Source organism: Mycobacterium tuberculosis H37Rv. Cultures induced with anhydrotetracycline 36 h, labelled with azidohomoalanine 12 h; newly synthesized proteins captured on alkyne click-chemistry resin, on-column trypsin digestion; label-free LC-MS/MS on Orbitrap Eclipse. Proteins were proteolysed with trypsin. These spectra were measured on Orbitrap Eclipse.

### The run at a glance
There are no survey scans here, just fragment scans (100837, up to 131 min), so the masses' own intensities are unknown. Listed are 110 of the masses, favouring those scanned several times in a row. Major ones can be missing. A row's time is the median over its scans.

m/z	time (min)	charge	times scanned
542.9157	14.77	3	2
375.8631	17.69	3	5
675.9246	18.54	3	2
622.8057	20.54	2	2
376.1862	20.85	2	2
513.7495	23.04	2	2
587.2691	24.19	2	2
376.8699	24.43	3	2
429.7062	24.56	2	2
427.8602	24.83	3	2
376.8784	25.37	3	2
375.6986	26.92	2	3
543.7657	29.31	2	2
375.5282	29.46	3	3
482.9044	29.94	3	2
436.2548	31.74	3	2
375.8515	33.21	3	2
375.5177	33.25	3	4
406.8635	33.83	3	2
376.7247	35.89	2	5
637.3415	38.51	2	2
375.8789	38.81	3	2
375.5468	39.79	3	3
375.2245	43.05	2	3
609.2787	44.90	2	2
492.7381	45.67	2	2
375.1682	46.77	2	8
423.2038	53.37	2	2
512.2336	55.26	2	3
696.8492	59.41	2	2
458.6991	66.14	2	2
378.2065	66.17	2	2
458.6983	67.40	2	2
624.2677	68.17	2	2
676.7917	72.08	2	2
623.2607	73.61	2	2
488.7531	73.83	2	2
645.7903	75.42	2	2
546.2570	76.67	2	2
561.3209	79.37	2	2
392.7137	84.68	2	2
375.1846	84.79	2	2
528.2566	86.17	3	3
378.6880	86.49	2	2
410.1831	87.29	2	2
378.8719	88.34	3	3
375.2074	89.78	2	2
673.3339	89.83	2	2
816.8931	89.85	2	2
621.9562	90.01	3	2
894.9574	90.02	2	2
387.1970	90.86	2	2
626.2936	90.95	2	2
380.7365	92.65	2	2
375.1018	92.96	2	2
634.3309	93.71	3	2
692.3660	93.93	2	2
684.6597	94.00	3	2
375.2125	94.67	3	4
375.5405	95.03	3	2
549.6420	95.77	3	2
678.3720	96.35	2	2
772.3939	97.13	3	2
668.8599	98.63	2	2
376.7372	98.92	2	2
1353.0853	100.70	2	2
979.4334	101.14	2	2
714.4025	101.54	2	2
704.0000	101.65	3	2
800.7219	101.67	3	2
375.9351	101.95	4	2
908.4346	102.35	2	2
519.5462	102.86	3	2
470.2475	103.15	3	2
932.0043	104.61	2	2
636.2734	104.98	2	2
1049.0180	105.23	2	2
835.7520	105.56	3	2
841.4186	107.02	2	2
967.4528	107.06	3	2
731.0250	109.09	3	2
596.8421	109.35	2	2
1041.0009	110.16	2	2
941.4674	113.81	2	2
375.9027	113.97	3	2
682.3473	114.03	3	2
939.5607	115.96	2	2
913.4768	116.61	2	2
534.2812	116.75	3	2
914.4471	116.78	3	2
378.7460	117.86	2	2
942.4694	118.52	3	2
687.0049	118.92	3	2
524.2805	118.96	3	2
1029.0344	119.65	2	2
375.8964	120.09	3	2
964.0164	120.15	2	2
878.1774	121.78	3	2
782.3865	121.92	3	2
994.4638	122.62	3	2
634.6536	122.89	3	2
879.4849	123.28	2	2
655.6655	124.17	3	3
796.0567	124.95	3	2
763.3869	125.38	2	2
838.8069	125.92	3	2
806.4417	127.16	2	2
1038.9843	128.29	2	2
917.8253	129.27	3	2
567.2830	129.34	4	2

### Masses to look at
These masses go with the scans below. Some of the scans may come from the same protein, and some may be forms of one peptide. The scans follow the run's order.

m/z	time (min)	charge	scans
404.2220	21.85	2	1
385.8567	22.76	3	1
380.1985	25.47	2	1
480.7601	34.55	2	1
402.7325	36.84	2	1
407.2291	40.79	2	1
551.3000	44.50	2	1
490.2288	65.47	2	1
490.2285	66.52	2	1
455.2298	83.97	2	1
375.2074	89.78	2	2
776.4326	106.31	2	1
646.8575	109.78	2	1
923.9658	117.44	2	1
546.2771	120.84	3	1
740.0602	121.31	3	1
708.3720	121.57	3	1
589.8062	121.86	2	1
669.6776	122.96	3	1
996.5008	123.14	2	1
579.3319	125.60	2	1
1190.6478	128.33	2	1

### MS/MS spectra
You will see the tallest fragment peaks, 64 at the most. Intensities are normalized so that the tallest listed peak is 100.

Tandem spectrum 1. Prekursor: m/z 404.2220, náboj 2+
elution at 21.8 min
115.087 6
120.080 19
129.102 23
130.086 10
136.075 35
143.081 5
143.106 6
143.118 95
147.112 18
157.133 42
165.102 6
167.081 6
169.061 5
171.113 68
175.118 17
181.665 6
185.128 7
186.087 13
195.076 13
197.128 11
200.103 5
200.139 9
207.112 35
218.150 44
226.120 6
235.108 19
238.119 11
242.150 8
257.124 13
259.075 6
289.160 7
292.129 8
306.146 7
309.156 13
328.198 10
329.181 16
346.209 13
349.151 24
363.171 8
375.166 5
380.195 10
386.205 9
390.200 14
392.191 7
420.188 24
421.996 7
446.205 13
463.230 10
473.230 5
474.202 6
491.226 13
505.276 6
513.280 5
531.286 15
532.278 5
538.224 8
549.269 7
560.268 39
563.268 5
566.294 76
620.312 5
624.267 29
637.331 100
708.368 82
Fragment annotation:
147.112  y1 +K
218.150  y2 +A
346.209  y3 +Q
566.294  y5 +YG
637.331  y6 +A
708.368  y7 +A
171.113  b2 +VA
242.150  b3 +A
129.102  y1-H2O
130.086  y1-NH3
200.139  y2-H2O
328.198  y3-H2O
329.181  y3-NH3
386.205  y4-NH3
549.269  y5-NH3
143.118  a2
115.087  int(AA-CO)
143.081  int(AA)
186.087  int(GQ)
200.103  int(QA)
207.112  int(AY-CO)
235.108  int(AY)
257.124  int(GQA)
292.129  int(AYG)
306.146  int(AAY)
349.151  int(YGQ)
420.188  int(AYGQ)
136.075  immonium Y
Best hit: VAAYGQAK, probability 0.99

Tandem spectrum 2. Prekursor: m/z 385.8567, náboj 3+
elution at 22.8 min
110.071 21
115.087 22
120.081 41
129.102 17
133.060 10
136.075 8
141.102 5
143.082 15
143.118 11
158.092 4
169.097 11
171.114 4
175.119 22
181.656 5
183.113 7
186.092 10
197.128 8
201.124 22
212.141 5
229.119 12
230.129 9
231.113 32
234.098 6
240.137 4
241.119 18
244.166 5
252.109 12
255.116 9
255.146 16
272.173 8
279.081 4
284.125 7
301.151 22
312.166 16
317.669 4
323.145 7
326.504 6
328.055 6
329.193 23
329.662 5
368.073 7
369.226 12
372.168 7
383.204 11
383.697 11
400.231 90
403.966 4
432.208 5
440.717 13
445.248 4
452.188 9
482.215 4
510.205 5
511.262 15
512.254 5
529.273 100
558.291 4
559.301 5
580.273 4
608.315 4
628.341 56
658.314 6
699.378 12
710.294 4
Fragment annotation:
133.060  y1 +N
301.151  y3 +PA
558.291  y5 +EK
383.697  y7^2 +HA
440.717  y9^2 +GG
512.254  b10^2
284.125  y3-NH3
432.208  y9-NH3^2
372.168  b4-H2O
510.205  b5-NH3
255.116  b5-H2O^2
710.294  b7-NH3
110.071  immonium H
120.081  immonium F
Best hit: QFGGHAEKPAN, probability 0.99
Likely interfering peptide: AAVEAGPR/2 at m/z 385.71, with b2 143.082, y1 175.119, y2 272.173, y3 329.193, y4 400.231, y5 529.273, y6 628.341, y7 699.378

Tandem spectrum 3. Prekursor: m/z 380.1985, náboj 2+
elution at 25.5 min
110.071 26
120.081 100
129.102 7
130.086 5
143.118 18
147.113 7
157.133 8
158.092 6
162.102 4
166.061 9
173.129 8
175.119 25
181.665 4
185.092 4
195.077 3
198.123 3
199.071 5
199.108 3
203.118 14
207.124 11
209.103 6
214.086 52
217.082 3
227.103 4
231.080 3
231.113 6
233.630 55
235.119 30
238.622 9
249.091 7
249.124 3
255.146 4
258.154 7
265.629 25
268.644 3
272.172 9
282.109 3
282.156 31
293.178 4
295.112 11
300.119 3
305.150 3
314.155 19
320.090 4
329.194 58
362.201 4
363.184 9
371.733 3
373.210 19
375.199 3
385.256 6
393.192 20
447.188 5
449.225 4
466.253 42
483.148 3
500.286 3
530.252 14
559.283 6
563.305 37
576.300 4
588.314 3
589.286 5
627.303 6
Fragment annotation: no assignments
Best hit: no reliable match

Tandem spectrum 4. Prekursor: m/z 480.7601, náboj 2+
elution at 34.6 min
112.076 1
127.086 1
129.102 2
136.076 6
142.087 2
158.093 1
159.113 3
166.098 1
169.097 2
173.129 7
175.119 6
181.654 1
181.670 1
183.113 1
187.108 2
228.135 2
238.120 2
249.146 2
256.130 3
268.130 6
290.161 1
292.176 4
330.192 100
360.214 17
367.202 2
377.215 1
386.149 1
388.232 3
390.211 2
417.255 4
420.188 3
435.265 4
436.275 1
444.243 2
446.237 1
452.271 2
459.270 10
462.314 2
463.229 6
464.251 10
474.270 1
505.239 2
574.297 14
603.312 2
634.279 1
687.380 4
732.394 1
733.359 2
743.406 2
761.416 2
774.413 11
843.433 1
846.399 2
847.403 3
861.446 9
Fragment annotation:
175.119  y1 +R
388.232  y4 +AAA
459.270  y5 +A
574.297  y6 +D
687.380  y7 +I
774.413  y8 +S
861.446  y9 +S
187.108  b2 +VS
158.093  y1-NH3
843.433  y9-H2O
169.097  b2-H2O
256.130  b3-H2O
159.113  a2
Best hit: VSSIDAAAAR, probability 0.99

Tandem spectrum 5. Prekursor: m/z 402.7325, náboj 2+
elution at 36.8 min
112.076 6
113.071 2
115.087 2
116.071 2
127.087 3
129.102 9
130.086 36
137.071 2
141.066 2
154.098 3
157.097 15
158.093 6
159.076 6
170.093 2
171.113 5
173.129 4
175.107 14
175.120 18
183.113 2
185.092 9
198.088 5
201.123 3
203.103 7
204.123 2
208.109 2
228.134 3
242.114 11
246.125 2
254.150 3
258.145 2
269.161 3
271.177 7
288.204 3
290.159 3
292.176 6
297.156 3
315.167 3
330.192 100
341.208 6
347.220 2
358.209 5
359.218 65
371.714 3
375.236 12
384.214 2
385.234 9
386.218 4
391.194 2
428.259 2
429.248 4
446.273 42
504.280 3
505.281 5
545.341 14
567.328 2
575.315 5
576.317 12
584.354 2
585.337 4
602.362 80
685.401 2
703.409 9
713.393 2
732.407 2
Fragment annotation:
175.120  y1 +R
288.204  y2 +L
375.236  y3 +S
446.273  y4 +A
545.341  y5 +V
602.362  y6 +G
703.409  y7 +T
203.103  b2 +TT
158.093  y1-NH3
271.177  y2-NH3
358.209  y3-NH3
428.259  y4-H2O
429.248  y4-NH3
584.354  y6-H2O
585.337  y6-NH3
685.401  y7-H2O
185.092  b2-H2O
242.114  b3-H2O
175.107  a2
129.102  int(GV-CO)
141.066  int(TG-H2O)
157.097  int(GV)
159.076  int(TG)
171.113  int(VA)
173.129  int(SL-CO)
183.113  int(SL-H2O)
201.123  int(SL)
258.145  int(TGV)
315.167  int(GVAS)
Best hit: TTGVASLR, probability 0.99
Likely interfering peptide: AGVALTDR/2 at m/z 401.72, with b3 228.134, y3 391.194, y4 504.280, y5 575.315

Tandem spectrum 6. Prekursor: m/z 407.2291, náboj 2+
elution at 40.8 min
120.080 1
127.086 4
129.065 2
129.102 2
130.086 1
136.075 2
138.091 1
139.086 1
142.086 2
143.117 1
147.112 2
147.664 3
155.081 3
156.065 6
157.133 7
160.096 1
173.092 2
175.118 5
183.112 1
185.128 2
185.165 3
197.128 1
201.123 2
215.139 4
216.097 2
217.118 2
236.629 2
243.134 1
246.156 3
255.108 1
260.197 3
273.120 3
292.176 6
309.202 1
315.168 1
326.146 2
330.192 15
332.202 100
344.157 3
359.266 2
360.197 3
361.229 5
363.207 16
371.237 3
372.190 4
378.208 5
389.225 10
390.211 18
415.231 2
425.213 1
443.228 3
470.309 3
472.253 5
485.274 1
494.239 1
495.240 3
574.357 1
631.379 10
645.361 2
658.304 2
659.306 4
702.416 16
Fragment annotation:
175.118  y1 +R
246.156  y2 +A
472.253  y4 +PE
236.629  y4^2
243.134  b2 +EL
215.139  a2
Best hit: ELVPEAR, probability 0.90

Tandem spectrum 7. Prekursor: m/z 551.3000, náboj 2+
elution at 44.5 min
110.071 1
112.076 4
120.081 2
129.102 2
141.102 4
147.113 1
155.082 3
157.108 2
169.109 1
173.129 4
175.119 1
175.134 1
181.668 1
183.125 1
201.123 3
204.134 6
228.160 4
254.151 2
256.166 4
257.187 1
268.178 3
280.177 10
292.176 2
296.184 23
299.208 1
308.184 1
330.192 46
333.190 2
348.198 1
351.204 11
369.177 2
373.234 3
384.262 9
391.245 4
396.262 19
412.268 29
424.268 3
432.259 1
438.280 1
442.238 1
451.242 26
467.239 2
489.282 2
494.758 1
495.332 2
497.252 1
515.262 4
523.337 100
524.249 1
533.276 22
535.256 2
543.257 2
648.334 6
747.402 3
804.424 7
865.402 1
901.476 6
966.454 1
Fragment annotation:
175.119  y1 +R
333.190  y3 +GT
432.259  y4 +V
648.334  y6 +DT
747.402  y7 +V
804.424  y8 +G
901.476  y9 +P
451.242  y9^2
494.758  y10^2 +S
201.123  b2 +LS
157.108  y1-H2O
442.238  y9-H2O^2
173.129  a2
Best hit: LSPGVDTVGTR, probability 0.99

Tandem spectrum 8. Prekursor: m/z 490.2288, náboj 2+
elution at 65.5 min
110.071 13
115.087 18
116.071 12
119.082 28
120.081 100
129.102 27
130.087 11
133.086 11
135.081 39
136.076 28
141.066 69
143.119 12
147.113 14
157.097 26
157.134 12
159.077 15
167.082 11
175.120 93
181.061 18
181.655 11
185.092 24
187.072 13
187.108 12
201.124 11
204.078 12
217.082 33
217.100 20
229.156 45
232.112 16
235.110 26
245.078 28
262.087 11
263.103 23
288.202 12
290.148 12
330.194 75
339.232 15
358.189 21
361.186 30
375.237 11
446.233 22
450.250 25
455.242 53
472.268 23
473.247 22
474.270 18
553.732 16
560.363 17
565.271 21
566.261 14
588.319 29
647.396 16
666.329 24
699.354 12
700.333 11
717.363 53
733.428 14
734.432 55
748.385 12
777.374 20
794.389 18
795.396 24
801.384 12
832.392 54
Fragment annotation:
175.120  y1 +R
290.148  y2 +D
361.186  y3 +A
474.270  y4 +I
588.319  y5 +N
717.363  y6 +E
832.392  y7 +D
263.103  b2 +FD
699.354  y6-H2O
700.333  y6-NH3
235.110  a2
120.081  immonium F
Best hit: FDENIADR, probability 0.99

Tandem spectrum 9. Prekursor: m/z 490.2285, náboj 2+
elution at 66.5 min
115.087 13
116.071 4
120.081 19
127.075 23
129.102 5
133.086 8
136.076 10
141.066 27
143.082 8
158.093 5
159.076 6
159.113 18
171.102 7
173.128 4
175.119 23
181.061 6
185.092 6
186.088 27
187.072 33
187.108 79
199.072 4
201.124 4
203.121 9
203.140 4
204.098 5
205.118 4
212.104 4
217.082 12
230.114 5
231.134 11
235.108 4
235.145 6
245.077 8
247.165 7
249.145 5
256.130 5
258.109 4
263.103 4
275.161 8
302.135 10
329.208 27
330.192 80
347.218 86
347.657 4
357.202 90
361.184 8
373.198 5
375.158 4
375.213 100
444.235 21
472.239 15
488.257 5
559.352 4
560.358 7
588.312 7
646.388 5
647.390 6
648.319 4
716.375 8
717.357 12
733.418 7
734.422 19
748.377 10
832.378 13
Same precursor as scan 8. Recurring here: scan 8's b2, y1, y3, y5, y6 and y7.
Fragment annotation:
175.119  y1 +R
361.184  y3 +AD
588.312  y5 +NI
717.357  y6 +E
832.378  y7 +D
263.103  b2 +FD
158.093  y1-NH3
235.108  a2
120.081  immonium F
Best hit: FDENIADR, probability 0.90

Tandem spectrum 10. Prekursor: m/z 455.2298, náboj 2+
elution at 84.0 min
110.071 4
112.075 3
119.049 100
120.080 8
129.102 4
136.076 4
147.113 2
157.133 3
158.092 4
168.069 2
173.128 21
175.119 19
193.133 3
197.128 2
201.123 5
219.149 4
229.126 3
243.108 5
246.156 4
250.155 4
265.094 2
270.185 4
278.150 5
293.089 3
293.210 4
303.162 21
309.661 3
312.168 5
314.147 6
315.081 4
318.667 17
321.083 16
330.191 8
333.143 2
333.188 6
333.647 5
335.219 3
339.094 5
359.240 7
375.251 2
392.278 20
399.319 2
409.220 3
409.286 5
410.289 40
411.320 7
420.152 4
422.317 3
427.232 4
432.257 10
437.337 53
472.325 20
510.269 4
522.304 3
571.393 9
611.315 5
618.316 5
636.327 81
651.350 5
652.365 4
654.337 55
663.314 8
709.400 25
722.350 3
Fragment annotation:
175.119  y1 +R
663.314  y5
158.092  y1-NH3
219.149  a2
120.080  immonium F
Best hit: FVEMVER, probability 0.80 / something else, probability 0.20

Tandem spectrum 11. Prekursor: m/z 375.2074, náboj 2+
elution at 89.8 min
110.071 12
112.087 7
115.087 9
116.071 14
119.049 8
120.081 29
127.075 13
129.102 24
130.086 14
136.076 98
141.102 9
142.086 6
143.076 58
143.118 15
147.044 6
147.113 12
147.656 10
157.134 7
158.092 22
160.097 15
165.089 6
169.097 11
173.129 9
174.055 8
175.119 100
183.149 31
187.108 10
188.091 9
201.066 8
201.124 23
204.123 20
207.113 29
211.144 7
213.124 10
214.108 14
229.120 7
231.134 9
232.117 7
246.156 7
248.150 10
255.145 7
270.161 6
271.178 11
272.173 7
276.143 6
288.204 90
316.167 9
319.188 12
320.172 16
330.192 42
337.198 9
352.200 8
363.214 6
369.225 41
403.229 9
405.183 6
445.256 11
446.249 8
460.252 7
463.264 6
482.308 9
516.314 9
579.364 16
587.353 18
Fragment annotation: no assignments
Best hit: no reliable match

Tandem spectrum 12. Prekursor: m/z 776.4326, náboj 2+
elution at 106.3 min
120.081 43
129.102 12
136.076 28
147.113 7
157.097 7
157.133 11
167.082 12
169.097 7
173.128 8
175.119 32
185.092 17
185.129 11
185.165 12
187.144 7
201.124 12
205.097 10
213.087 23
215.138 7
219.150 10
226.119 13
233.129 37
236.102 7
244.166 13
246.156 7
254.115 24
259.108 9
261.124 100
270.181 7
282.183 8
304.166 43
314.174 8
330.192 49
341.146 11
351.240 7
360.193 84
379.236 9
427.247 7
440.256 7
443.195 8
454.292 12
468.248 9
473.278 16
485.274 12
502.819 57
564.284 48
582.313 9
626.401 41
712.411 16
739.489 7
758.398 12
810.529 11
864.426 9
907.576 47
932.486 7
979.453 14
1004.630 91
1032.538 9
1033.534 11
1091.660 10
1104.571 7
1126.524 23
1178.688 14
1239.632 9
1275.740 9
Fragment annotation:
175.119  y1 +R
246.156  y2 +A
626.401  y6
739.489  y7 +L
810.529  y8 +A
907.576  y9 +P
454.292  y9^2
1004.630  y10 +P
502.819  y10^2
1091.660  y11 +S
1178.688  y12 +S
1275.740  y13 +P
259.108  b2-H2O
443.195  b4-H2O
282.183  int(PAL)
379.236  int(PPAL)
120.081  immonium F
Best hit: [+42.0106]-SFPSSPPALPAIVAR, probability 0.99

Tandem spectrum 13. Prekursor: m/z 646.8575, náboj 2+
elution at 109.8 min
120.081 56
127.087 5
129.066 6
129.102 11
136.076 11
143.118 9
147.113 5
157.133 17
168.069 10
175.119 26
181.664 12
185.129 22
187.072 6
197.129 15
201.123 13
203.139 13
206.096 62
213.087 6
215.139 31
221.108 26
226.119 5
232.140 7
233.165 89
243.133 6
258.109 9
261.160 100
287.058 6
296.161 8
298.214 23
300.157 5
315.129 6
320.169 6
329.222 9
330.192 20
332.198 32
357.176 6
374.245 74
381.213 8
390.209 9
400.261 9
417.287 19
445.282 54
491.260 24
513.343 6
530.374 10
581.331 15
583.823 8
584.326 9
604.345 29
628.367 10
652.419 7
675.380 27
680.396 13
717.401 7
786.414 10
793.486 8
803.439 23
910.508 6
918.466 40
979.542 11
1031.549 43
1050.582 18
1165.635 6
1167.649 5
Fragment annotation:
147.113  y1 +K
381.213  y3 +YA
581.331  y5 +SL
680.396  y6 +V
793.486  y7 +L
979.542  y9 +GE
1050.582  y10 +A
243.133  b2 +EI
129.102  y1-H2O
201.123  y2-NH3
296.161  b3-H2O
215.139  a2
136.076  immonium Y
Best hit: EIAGELVSLYAK, probability 0.90
Likely interfering peptide: FLLDQAITSAGR/2 at m/z 646.35, with y1 175.119, y2 232.140, b2 261.160, b3 374.245, y4 390.209, y5 491.260, y6 604.345, y7 675.380, y8 803.439, y9 918.466, y10 1031.549

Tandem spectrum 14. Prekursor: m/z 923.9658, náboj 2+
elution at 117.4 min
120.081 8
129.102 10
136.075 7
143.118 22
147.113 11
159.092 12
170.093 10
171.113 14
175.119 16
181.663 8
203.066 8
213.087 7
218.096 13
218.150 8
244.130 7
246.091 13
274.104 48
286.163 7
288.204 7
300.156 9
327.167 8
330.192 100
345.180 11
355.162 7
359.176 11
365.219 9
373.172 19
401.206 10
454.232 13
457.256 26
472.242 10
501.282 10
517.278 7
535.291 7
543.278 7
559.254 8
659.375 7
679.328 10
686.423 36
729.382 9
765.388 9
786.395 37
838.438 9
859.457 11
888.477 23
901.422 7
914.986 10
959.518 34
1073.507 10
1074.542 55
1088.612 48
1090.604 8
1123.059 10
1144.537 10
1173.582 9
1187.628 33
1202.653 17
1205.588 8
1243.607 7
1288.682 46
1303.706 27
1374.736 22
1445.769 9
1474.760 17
Fragment annotation:
175.119  y1 +R
288.204  y2 +L
686.423  y6
888.477  y8 +SD
959.518  y9 +A
1074.542  y10 +D
1187.628  y11 +L
1288.682  y12 +T
1474.760  y13 +W
203.066  b2 +SD
274.104  b3 +A
373.172  b4 +V
559.254  b5 +W
355.162  b4-H2O
345.180  a4
159.092  immonium W
Best hit: SDAVWTLDASDGELVLR, probability 0.99
Likely interfering peptide: AVETAATNPLIRDEFAK/2 at m/z 923.49, with y1 147.113, b2 171.113, y2 218.150, b3 300.156, y3 365.219, b4 401.206, b5 472.242, b6 543.278, y6 765.388, y9 1088.612, y10 1202.653, y11 1303.706, y12 1374.736, y13 1445.769

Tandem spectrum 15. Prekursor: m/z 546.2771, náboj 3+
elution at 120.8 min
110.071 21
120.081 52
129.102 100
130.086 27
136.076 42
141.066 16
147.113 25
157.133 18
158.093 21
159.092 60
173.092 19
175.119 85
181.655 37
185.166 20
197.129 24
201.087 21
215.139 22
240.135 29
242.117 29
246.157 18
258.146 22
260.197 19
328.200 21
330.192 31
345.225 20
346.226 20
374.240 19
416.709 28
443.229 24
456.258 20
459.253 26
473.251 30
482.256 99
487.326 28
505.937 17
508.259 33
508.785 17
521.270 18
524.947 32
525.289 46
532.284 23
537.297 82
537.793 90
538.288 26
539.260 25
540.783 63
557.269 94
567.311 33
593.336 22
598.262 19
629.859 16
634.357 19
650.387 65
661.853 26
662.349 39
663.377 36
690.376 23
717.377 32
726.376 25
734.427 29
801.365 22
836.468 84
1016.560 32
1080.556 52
Fragment annotation:
147.113  y1 +K
260.197  y2 +L
374.240  y3 +N
487.326  y4 +L
650.387  y5 +Y
836.468  y6 +W
1080.556  y8 +PM[+15.9949]
540.783  y8^2
661.853  y10^2 +KN
726.376  y11^2 +E
443.229  b5
557.269  b6 +N
801.365  b8 +PM[+15.9949]
129.102  y1-H2O
130.086  y1-NH3
1016.560  y8-CH4SO
508.785  y8-CH4SO^2
717.377  y11-H2O^2
539.260  b6-H2O
158.093  a3
524.947  p-CH4SO^3
136.076  immonium Y
159.092  immonium W
662.349  y10^2+i
Best hit: GGAEKNPM[+15.9949]WYLNLK, probability 0.99

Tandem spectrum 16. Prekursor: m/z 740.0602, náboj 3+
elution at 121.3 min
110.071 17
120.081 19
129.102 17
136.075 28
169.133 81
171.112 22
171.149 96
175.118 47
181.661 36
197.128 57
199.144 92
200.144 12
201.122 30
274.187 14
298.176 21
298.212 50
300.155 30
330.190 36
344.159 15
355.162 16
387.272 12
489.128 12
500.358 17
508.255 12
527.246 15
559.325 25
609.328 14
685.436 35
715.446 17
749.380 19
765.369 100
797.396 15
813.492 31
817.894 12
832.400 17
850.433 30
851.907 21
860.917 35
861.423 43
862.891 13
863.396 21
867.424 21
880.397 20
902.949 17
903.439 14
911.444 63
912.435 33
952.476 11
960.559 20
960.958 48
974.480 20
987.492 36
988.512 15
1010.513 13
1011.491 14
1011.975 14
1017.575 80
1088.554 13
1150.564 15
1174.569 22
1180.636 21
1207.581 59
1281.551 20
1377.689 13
Fragment annotation:
175.118  y1 +R
508.255  y4 +FAD
749.380  y7 +AAV
850.433  y8 +T
987.492  y9 +H
1150.564  y10 +Y
1207.581  y11 +G
1377.689  y13 +GI
832.400  y16^2 +ANT
860.917  y17^2 +G
911.444  y18^2 +T
1010.513  y20^2 +VV
199.144  b2 +VV
298.212  b3 +V
344.159  y3-NH3
851.907  y17-H2O^2
902.949  y18-NH3^2
952.476  y19-NH3^2
171.149  a2
110.071  immonium H
120.081  immonium F
136.075  immonium Y
861.423  y17^2+i
Best hit: VVVVTGANTGIGYHTAAVFADR, probability 0.99

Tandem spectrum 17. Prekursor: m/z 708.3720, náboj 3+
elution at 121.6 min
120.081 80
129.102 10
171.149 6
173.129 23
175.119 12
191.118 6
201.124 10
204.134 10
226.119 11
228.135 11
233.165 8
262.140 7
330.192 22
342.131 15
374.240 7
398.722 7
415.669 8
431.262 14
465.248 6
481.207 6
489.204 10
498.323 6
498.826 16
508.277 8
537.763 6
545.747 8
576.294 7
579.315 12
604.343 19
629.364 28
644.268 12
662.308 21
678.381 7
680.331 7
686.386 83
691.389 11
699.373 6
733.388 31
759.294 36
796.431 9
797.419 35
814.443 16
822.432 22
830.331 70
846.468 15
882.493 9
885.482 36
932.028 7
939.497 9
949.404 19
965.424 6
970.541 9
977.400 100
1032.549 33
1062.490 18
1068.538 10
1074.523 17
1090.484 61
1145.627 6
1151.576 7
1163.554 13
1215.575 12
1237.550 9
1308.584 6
Fragment annotation:
175.119  y1 +R
604.343  y5
733.388  y6 +E
846.468  y7 +L
691.389  b7
822.432  b8 +M
1163.554  b11 +PED
171.149  a2
Best hit: VVVAHGQMPEDLLETTVQR picked at isotope +1, probability 0.90

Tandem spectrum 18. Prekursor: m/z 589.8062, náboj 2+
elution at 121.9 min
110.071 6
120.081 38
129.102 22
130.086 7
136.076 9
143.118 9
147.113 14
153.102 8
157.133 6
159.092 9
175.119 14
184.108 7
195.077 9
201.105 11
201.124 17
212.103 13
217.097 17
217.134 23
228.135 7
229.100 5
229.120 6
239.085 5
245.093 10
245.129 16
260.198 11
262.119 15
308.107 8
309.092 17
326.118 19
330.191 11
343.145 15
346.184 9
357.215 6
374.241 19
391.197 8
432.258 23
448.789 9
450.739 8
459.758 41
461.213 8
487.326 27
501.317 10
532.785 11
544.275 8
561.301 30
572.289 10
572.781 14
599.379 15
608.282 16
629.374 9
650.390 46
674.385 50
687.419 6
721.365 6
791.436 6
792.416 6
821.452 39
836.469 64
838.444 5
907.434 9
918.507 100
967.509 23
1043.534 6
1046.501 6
Compared with scan 15, the neutral mass is about 458.21 Da lighter. The peaks in common include scan 15's y1, y2, y3, y4, y5 and y6. Shifted by that mass: that scan's b8 to 343.145 (b3 here).
Fragment annotation:
147.113  y1 +K
260.198  y2 +L
374.241  y3 +N
487.326  y4 +L
650.390  y5 +Y
836.469  y6 +W
967.509  y7 +M
532.785  y8^2 +P
212.103  b2 +NP
343.145  b3 +M
129.102  y1-H2O
130.086  y1-NH3
357.215  y3-NH3
195.077  b2-NH3
326.118  b3-NH3
184.108  a2
391.197  int(YLN)
136.076  immonium Y
159.092  immonium W
Best hit: NPMWYLNLK, probability 0.99
Likely interfering peptide: FNPFLEGLSR/2 at m/z 590.31, with y1 175.119, b2 262.119, y4 432.258, y5 561.301, y6 674.385, y7 821.452, y8 918.507

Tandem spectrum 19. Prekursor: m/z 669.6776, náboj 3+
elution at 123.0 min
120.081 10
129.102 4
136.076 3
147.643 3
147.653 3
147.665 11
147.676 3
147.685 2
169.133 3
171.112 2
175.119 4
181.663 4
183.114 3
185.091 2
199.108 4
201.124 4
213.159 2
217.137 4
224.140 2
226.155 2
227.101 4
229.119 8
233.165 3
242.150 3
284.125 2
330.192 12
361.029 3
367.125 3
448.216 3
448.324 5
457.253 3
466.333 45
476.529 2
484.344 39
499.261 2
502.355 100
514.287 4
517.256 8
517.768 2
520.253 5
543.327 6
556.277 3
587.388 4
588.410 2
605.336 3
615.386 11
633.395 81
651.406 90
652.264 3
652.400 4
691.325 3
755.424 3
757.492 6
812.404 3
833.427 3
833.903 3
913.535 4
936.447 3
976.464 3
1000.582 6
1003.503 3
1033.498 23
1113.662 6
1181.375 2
Fragment annotation:
175.119  y1 +R
448.216  y4 +ASD
936.447  y8
1033.498  y9 +P
517.256  y9^2
833.427  y15^2
229.119  b2 +ID
201.124  a2
136.076  immonium Y
Best hit: IDLPVDAHLPPDYIASDR, probability 0.60 / something else, probability 0.40

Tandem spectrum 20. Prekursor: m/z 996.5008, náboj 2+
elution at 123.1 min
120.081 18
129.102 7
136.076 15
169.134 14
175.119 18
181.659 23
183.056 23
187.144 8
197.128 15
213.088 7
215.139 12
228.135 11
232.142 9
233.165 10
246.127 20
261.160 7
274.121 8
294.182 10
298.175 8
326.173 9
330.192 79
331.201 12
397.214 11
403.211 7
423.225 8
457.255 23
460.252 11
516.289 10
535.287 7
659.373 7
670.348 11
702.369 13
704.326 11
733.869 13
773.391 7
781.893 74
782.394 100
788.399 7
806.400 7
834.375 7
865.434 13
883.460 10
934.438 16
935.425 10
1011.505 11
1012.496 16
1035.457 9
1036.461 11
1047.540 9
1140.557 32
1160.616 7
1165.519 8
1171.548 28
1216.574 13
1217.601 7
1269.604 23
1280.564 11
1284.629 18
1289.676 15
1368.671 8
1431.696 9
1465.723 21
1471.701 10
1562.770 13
Fragment annotation:
175.119  y1 +R
516.289  y4 +LNN
702.369  y5 +W
865.434  y6 +Y
1012.496  y7 +F
1140.557  y9 +GA
1269.604  y10 +E
1368.671  y11 +V
1465.723  y12 +P
1562.770  y13 +P
781.893  y13^2
215.139  b2 +IT
197.128  b2-H2O
298.175  b3-H2O
187.144  a2
294.182  int(PPV)
326.173  int(PVE)
423.225  int(PPVE)
120.081  immonium F
136.076  immonium Y
782.394  y13^2+i
Best hit: ITTNPPVEGAFYWLNNR, probability 0.99

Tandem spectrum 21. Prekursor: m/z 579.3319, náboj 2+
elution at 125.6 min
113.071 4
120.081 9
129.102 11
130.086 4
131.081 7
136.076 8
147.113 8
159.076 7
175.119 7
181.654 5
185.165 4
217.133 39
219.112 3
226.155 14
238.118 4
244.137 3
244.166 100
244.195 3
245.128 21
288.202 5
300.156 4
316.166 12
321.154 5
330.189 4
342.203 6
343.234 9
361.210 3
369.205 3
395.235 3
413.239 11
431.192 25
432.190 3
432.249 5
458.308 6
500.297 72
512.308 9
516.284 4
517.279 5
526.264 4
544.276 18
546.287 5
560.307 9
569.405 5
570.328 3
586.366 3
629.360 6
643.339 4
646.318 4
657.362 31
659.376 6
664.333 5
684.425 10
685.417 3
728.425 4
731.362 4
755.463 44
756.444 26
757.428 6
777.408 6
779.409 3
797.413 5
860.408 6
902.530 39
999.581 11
Fragment annotation:
147.113  y1 +K
244.166  y2 +P
343.234  y3 +V
569.405  y5 +LL
684.425  y6 +D
755.463  y7 +A
902.530  y8 +F
999.581  y9 +P
500.297  y9^2
159.076  b2 +GT
129.102  y1-H2O
130.086  y1-NH3
226.155  y2-H2O
238.118  b3-H2O
797.413  b8-H2O
131.081  a2
570.328  p-H2O^2
217.133  int(PF-CO)
219.112  int(FA)
245.128  int(PF)
300.156  int(ADL)
316.166  int(PFA)
342.203  int(DLL)
413.239  int(ADLL)
431.192  int(PFAD)
544.276  int(PFADL)
657.362  int(PFADLL)
120.081  immonium F
Best hit: GTPFADLLVPK, probability 0.99

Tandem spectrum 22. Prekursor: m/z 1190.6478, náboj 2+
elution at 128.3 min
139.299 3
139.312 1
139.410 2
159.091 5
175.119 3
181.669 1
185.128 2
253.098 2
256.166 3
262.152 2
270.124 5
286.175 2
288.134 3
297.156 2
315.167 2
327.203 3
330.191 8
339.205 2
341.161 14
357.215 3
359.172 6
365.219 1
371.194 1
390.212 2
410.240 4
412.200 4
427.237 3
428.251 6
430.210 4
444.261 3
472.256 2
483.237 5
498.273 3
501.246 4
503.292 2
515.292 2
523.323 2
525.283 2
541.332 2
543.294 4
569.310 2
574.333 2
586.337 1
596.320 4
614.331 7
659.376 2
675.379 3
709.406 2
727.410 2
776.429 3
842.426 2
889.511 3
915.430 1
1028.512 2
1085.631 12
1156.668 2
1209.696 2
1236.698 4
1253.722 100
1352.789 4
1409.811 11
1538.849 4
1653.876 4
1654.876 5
Fragment annotation:
175.119  y1 +R
262.152  y2 +S
390.212  y3 +Q
503.292  y4 +L
574.333  y5 +A
675.379  y6 +T
776.429  y7 +T
889.511  y8 +L
1085.631  y10 +PV
1156.668  y11 +A
1253.722  y12 +P
1352.789  y13 +V
1409.811  y14 +G
1538.849  y15 +E
1653.876  y16 +D
288.134  b2 +WT
359.172  b3 +A
472.256  b4 +I
543.294  b5 +A
614.331  b6 +A
727.410  b7 +I
1028.512  b10 +DEG
1236.698  y12-NH3
270.124  b2-H2O
341.161  b3-H2O
525.283  b5-H2O
596.320  b6-H2O
709.406  b7-H2O
444.261  a4
586.337  a6
185.128  int(AI)
256.166  int(AIA)
286.175  int(TAI)
327.203  int(AIAA)
357.215  int(TAIA)
365.219  int(VPAP)
371.194  int(AAID)
159.091  immonium W
1654.876  y16+i
Best hit: WTAIAAIDEGVPAPVLTTALQSR, probability 0.99

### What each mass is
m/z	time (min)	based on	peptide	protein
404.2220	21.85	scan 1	VAAYGQAK	Probable dehydrogenase/reductase (O53726)
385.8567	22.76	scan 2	QFGGHAEKPAN	gnd2
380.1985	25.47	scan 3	unlabelled	-
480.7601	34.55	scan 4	VSSIDAAAAR	mfd
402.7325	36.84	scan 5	TTGVASLR	gnd2
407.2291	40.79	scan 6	ELVPEAR	mfd
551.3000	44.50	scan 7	LSPGVDTVGTR	mfd
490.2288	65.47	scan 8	FDENIADR	ldtB
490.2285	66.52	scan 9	FDENIADR	ldtB
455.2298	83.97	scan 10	FVEMVER (uncertain)	mfd, if the peptide is right
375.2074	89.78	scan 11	unlabelled	-
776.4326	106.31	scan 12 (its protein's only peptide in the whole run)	[+42.0106]-SFPSSPPALPAIVAR	Possible phosphotransferase (O07806) (rests on one peptide)
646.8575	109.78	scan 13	EIAGELVSLYAK	mfd
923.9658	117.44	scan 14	SDAVWTLDASDGELVLR	Lipid/polyisoprenoid-binding YceI-like domain-containing protein (O07742)
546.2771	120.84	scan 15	GGAEKNPM[+15.9949]WYLNLK	ddn
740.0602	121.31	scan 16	VVVVTGANTGIGYHTAAVFADR	Probable dehydrogenase/reductase (O53726)
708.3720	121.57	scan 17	VVVAHGQMPEDLLETTVQR picked at isotope +1	mfd
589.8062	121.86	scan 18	NPMWYLNLK	ddn
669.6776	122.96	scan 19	IDLPVDAHLPPDYIASDR (uncertain)	mfd, if the peptide is right
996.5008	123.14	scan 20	ITTNPPVEGAFYWLNNR	ldtB
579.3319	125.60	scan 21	GTPFADLLVPK	ldtB
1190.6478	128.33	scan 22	WTAIAAIDEGVPAPVLTTALQSR	gnd2

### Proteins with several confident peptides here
- Scans 1 and 16: 2 peptides of Probable dehydrogenase/reductase (Rv0439c, O53726). These scans cover residues 23-44 and 180-187 of its 311 residues.
- Scans 2, 5 and 22: 3 peptides of Probable 6-phosphogluconate dehydrogenase,decarboxylating Gnd2 (gnd2, O06574). These scans cover residues 45-52, 288-310 and 330-340 of its 340 residues.
- Scans 4, 6, 7, 13 and 17: 5 peptides of Transcription-repair-coupling factor (mfd, P9WMQ5). These scans cover residues 101-111, 611-622, 867-876 and 879-904 of its 1234 residues. Scans 10 and 19 may belong here too.
- Scans 8, 9, 20 and 21: 3 peptides of L,D-transpeptidase 2 (ldtB, I6Y9J2). These scans cover residues 51-61, 174-181 and 190-206 of its 408 residues.
- Scans 15 and 18: 2 peptides of Deazaflavin-dependent nitroreductase (ddn, P9WP15). These scans cover residues 80-93 of its 151 residues.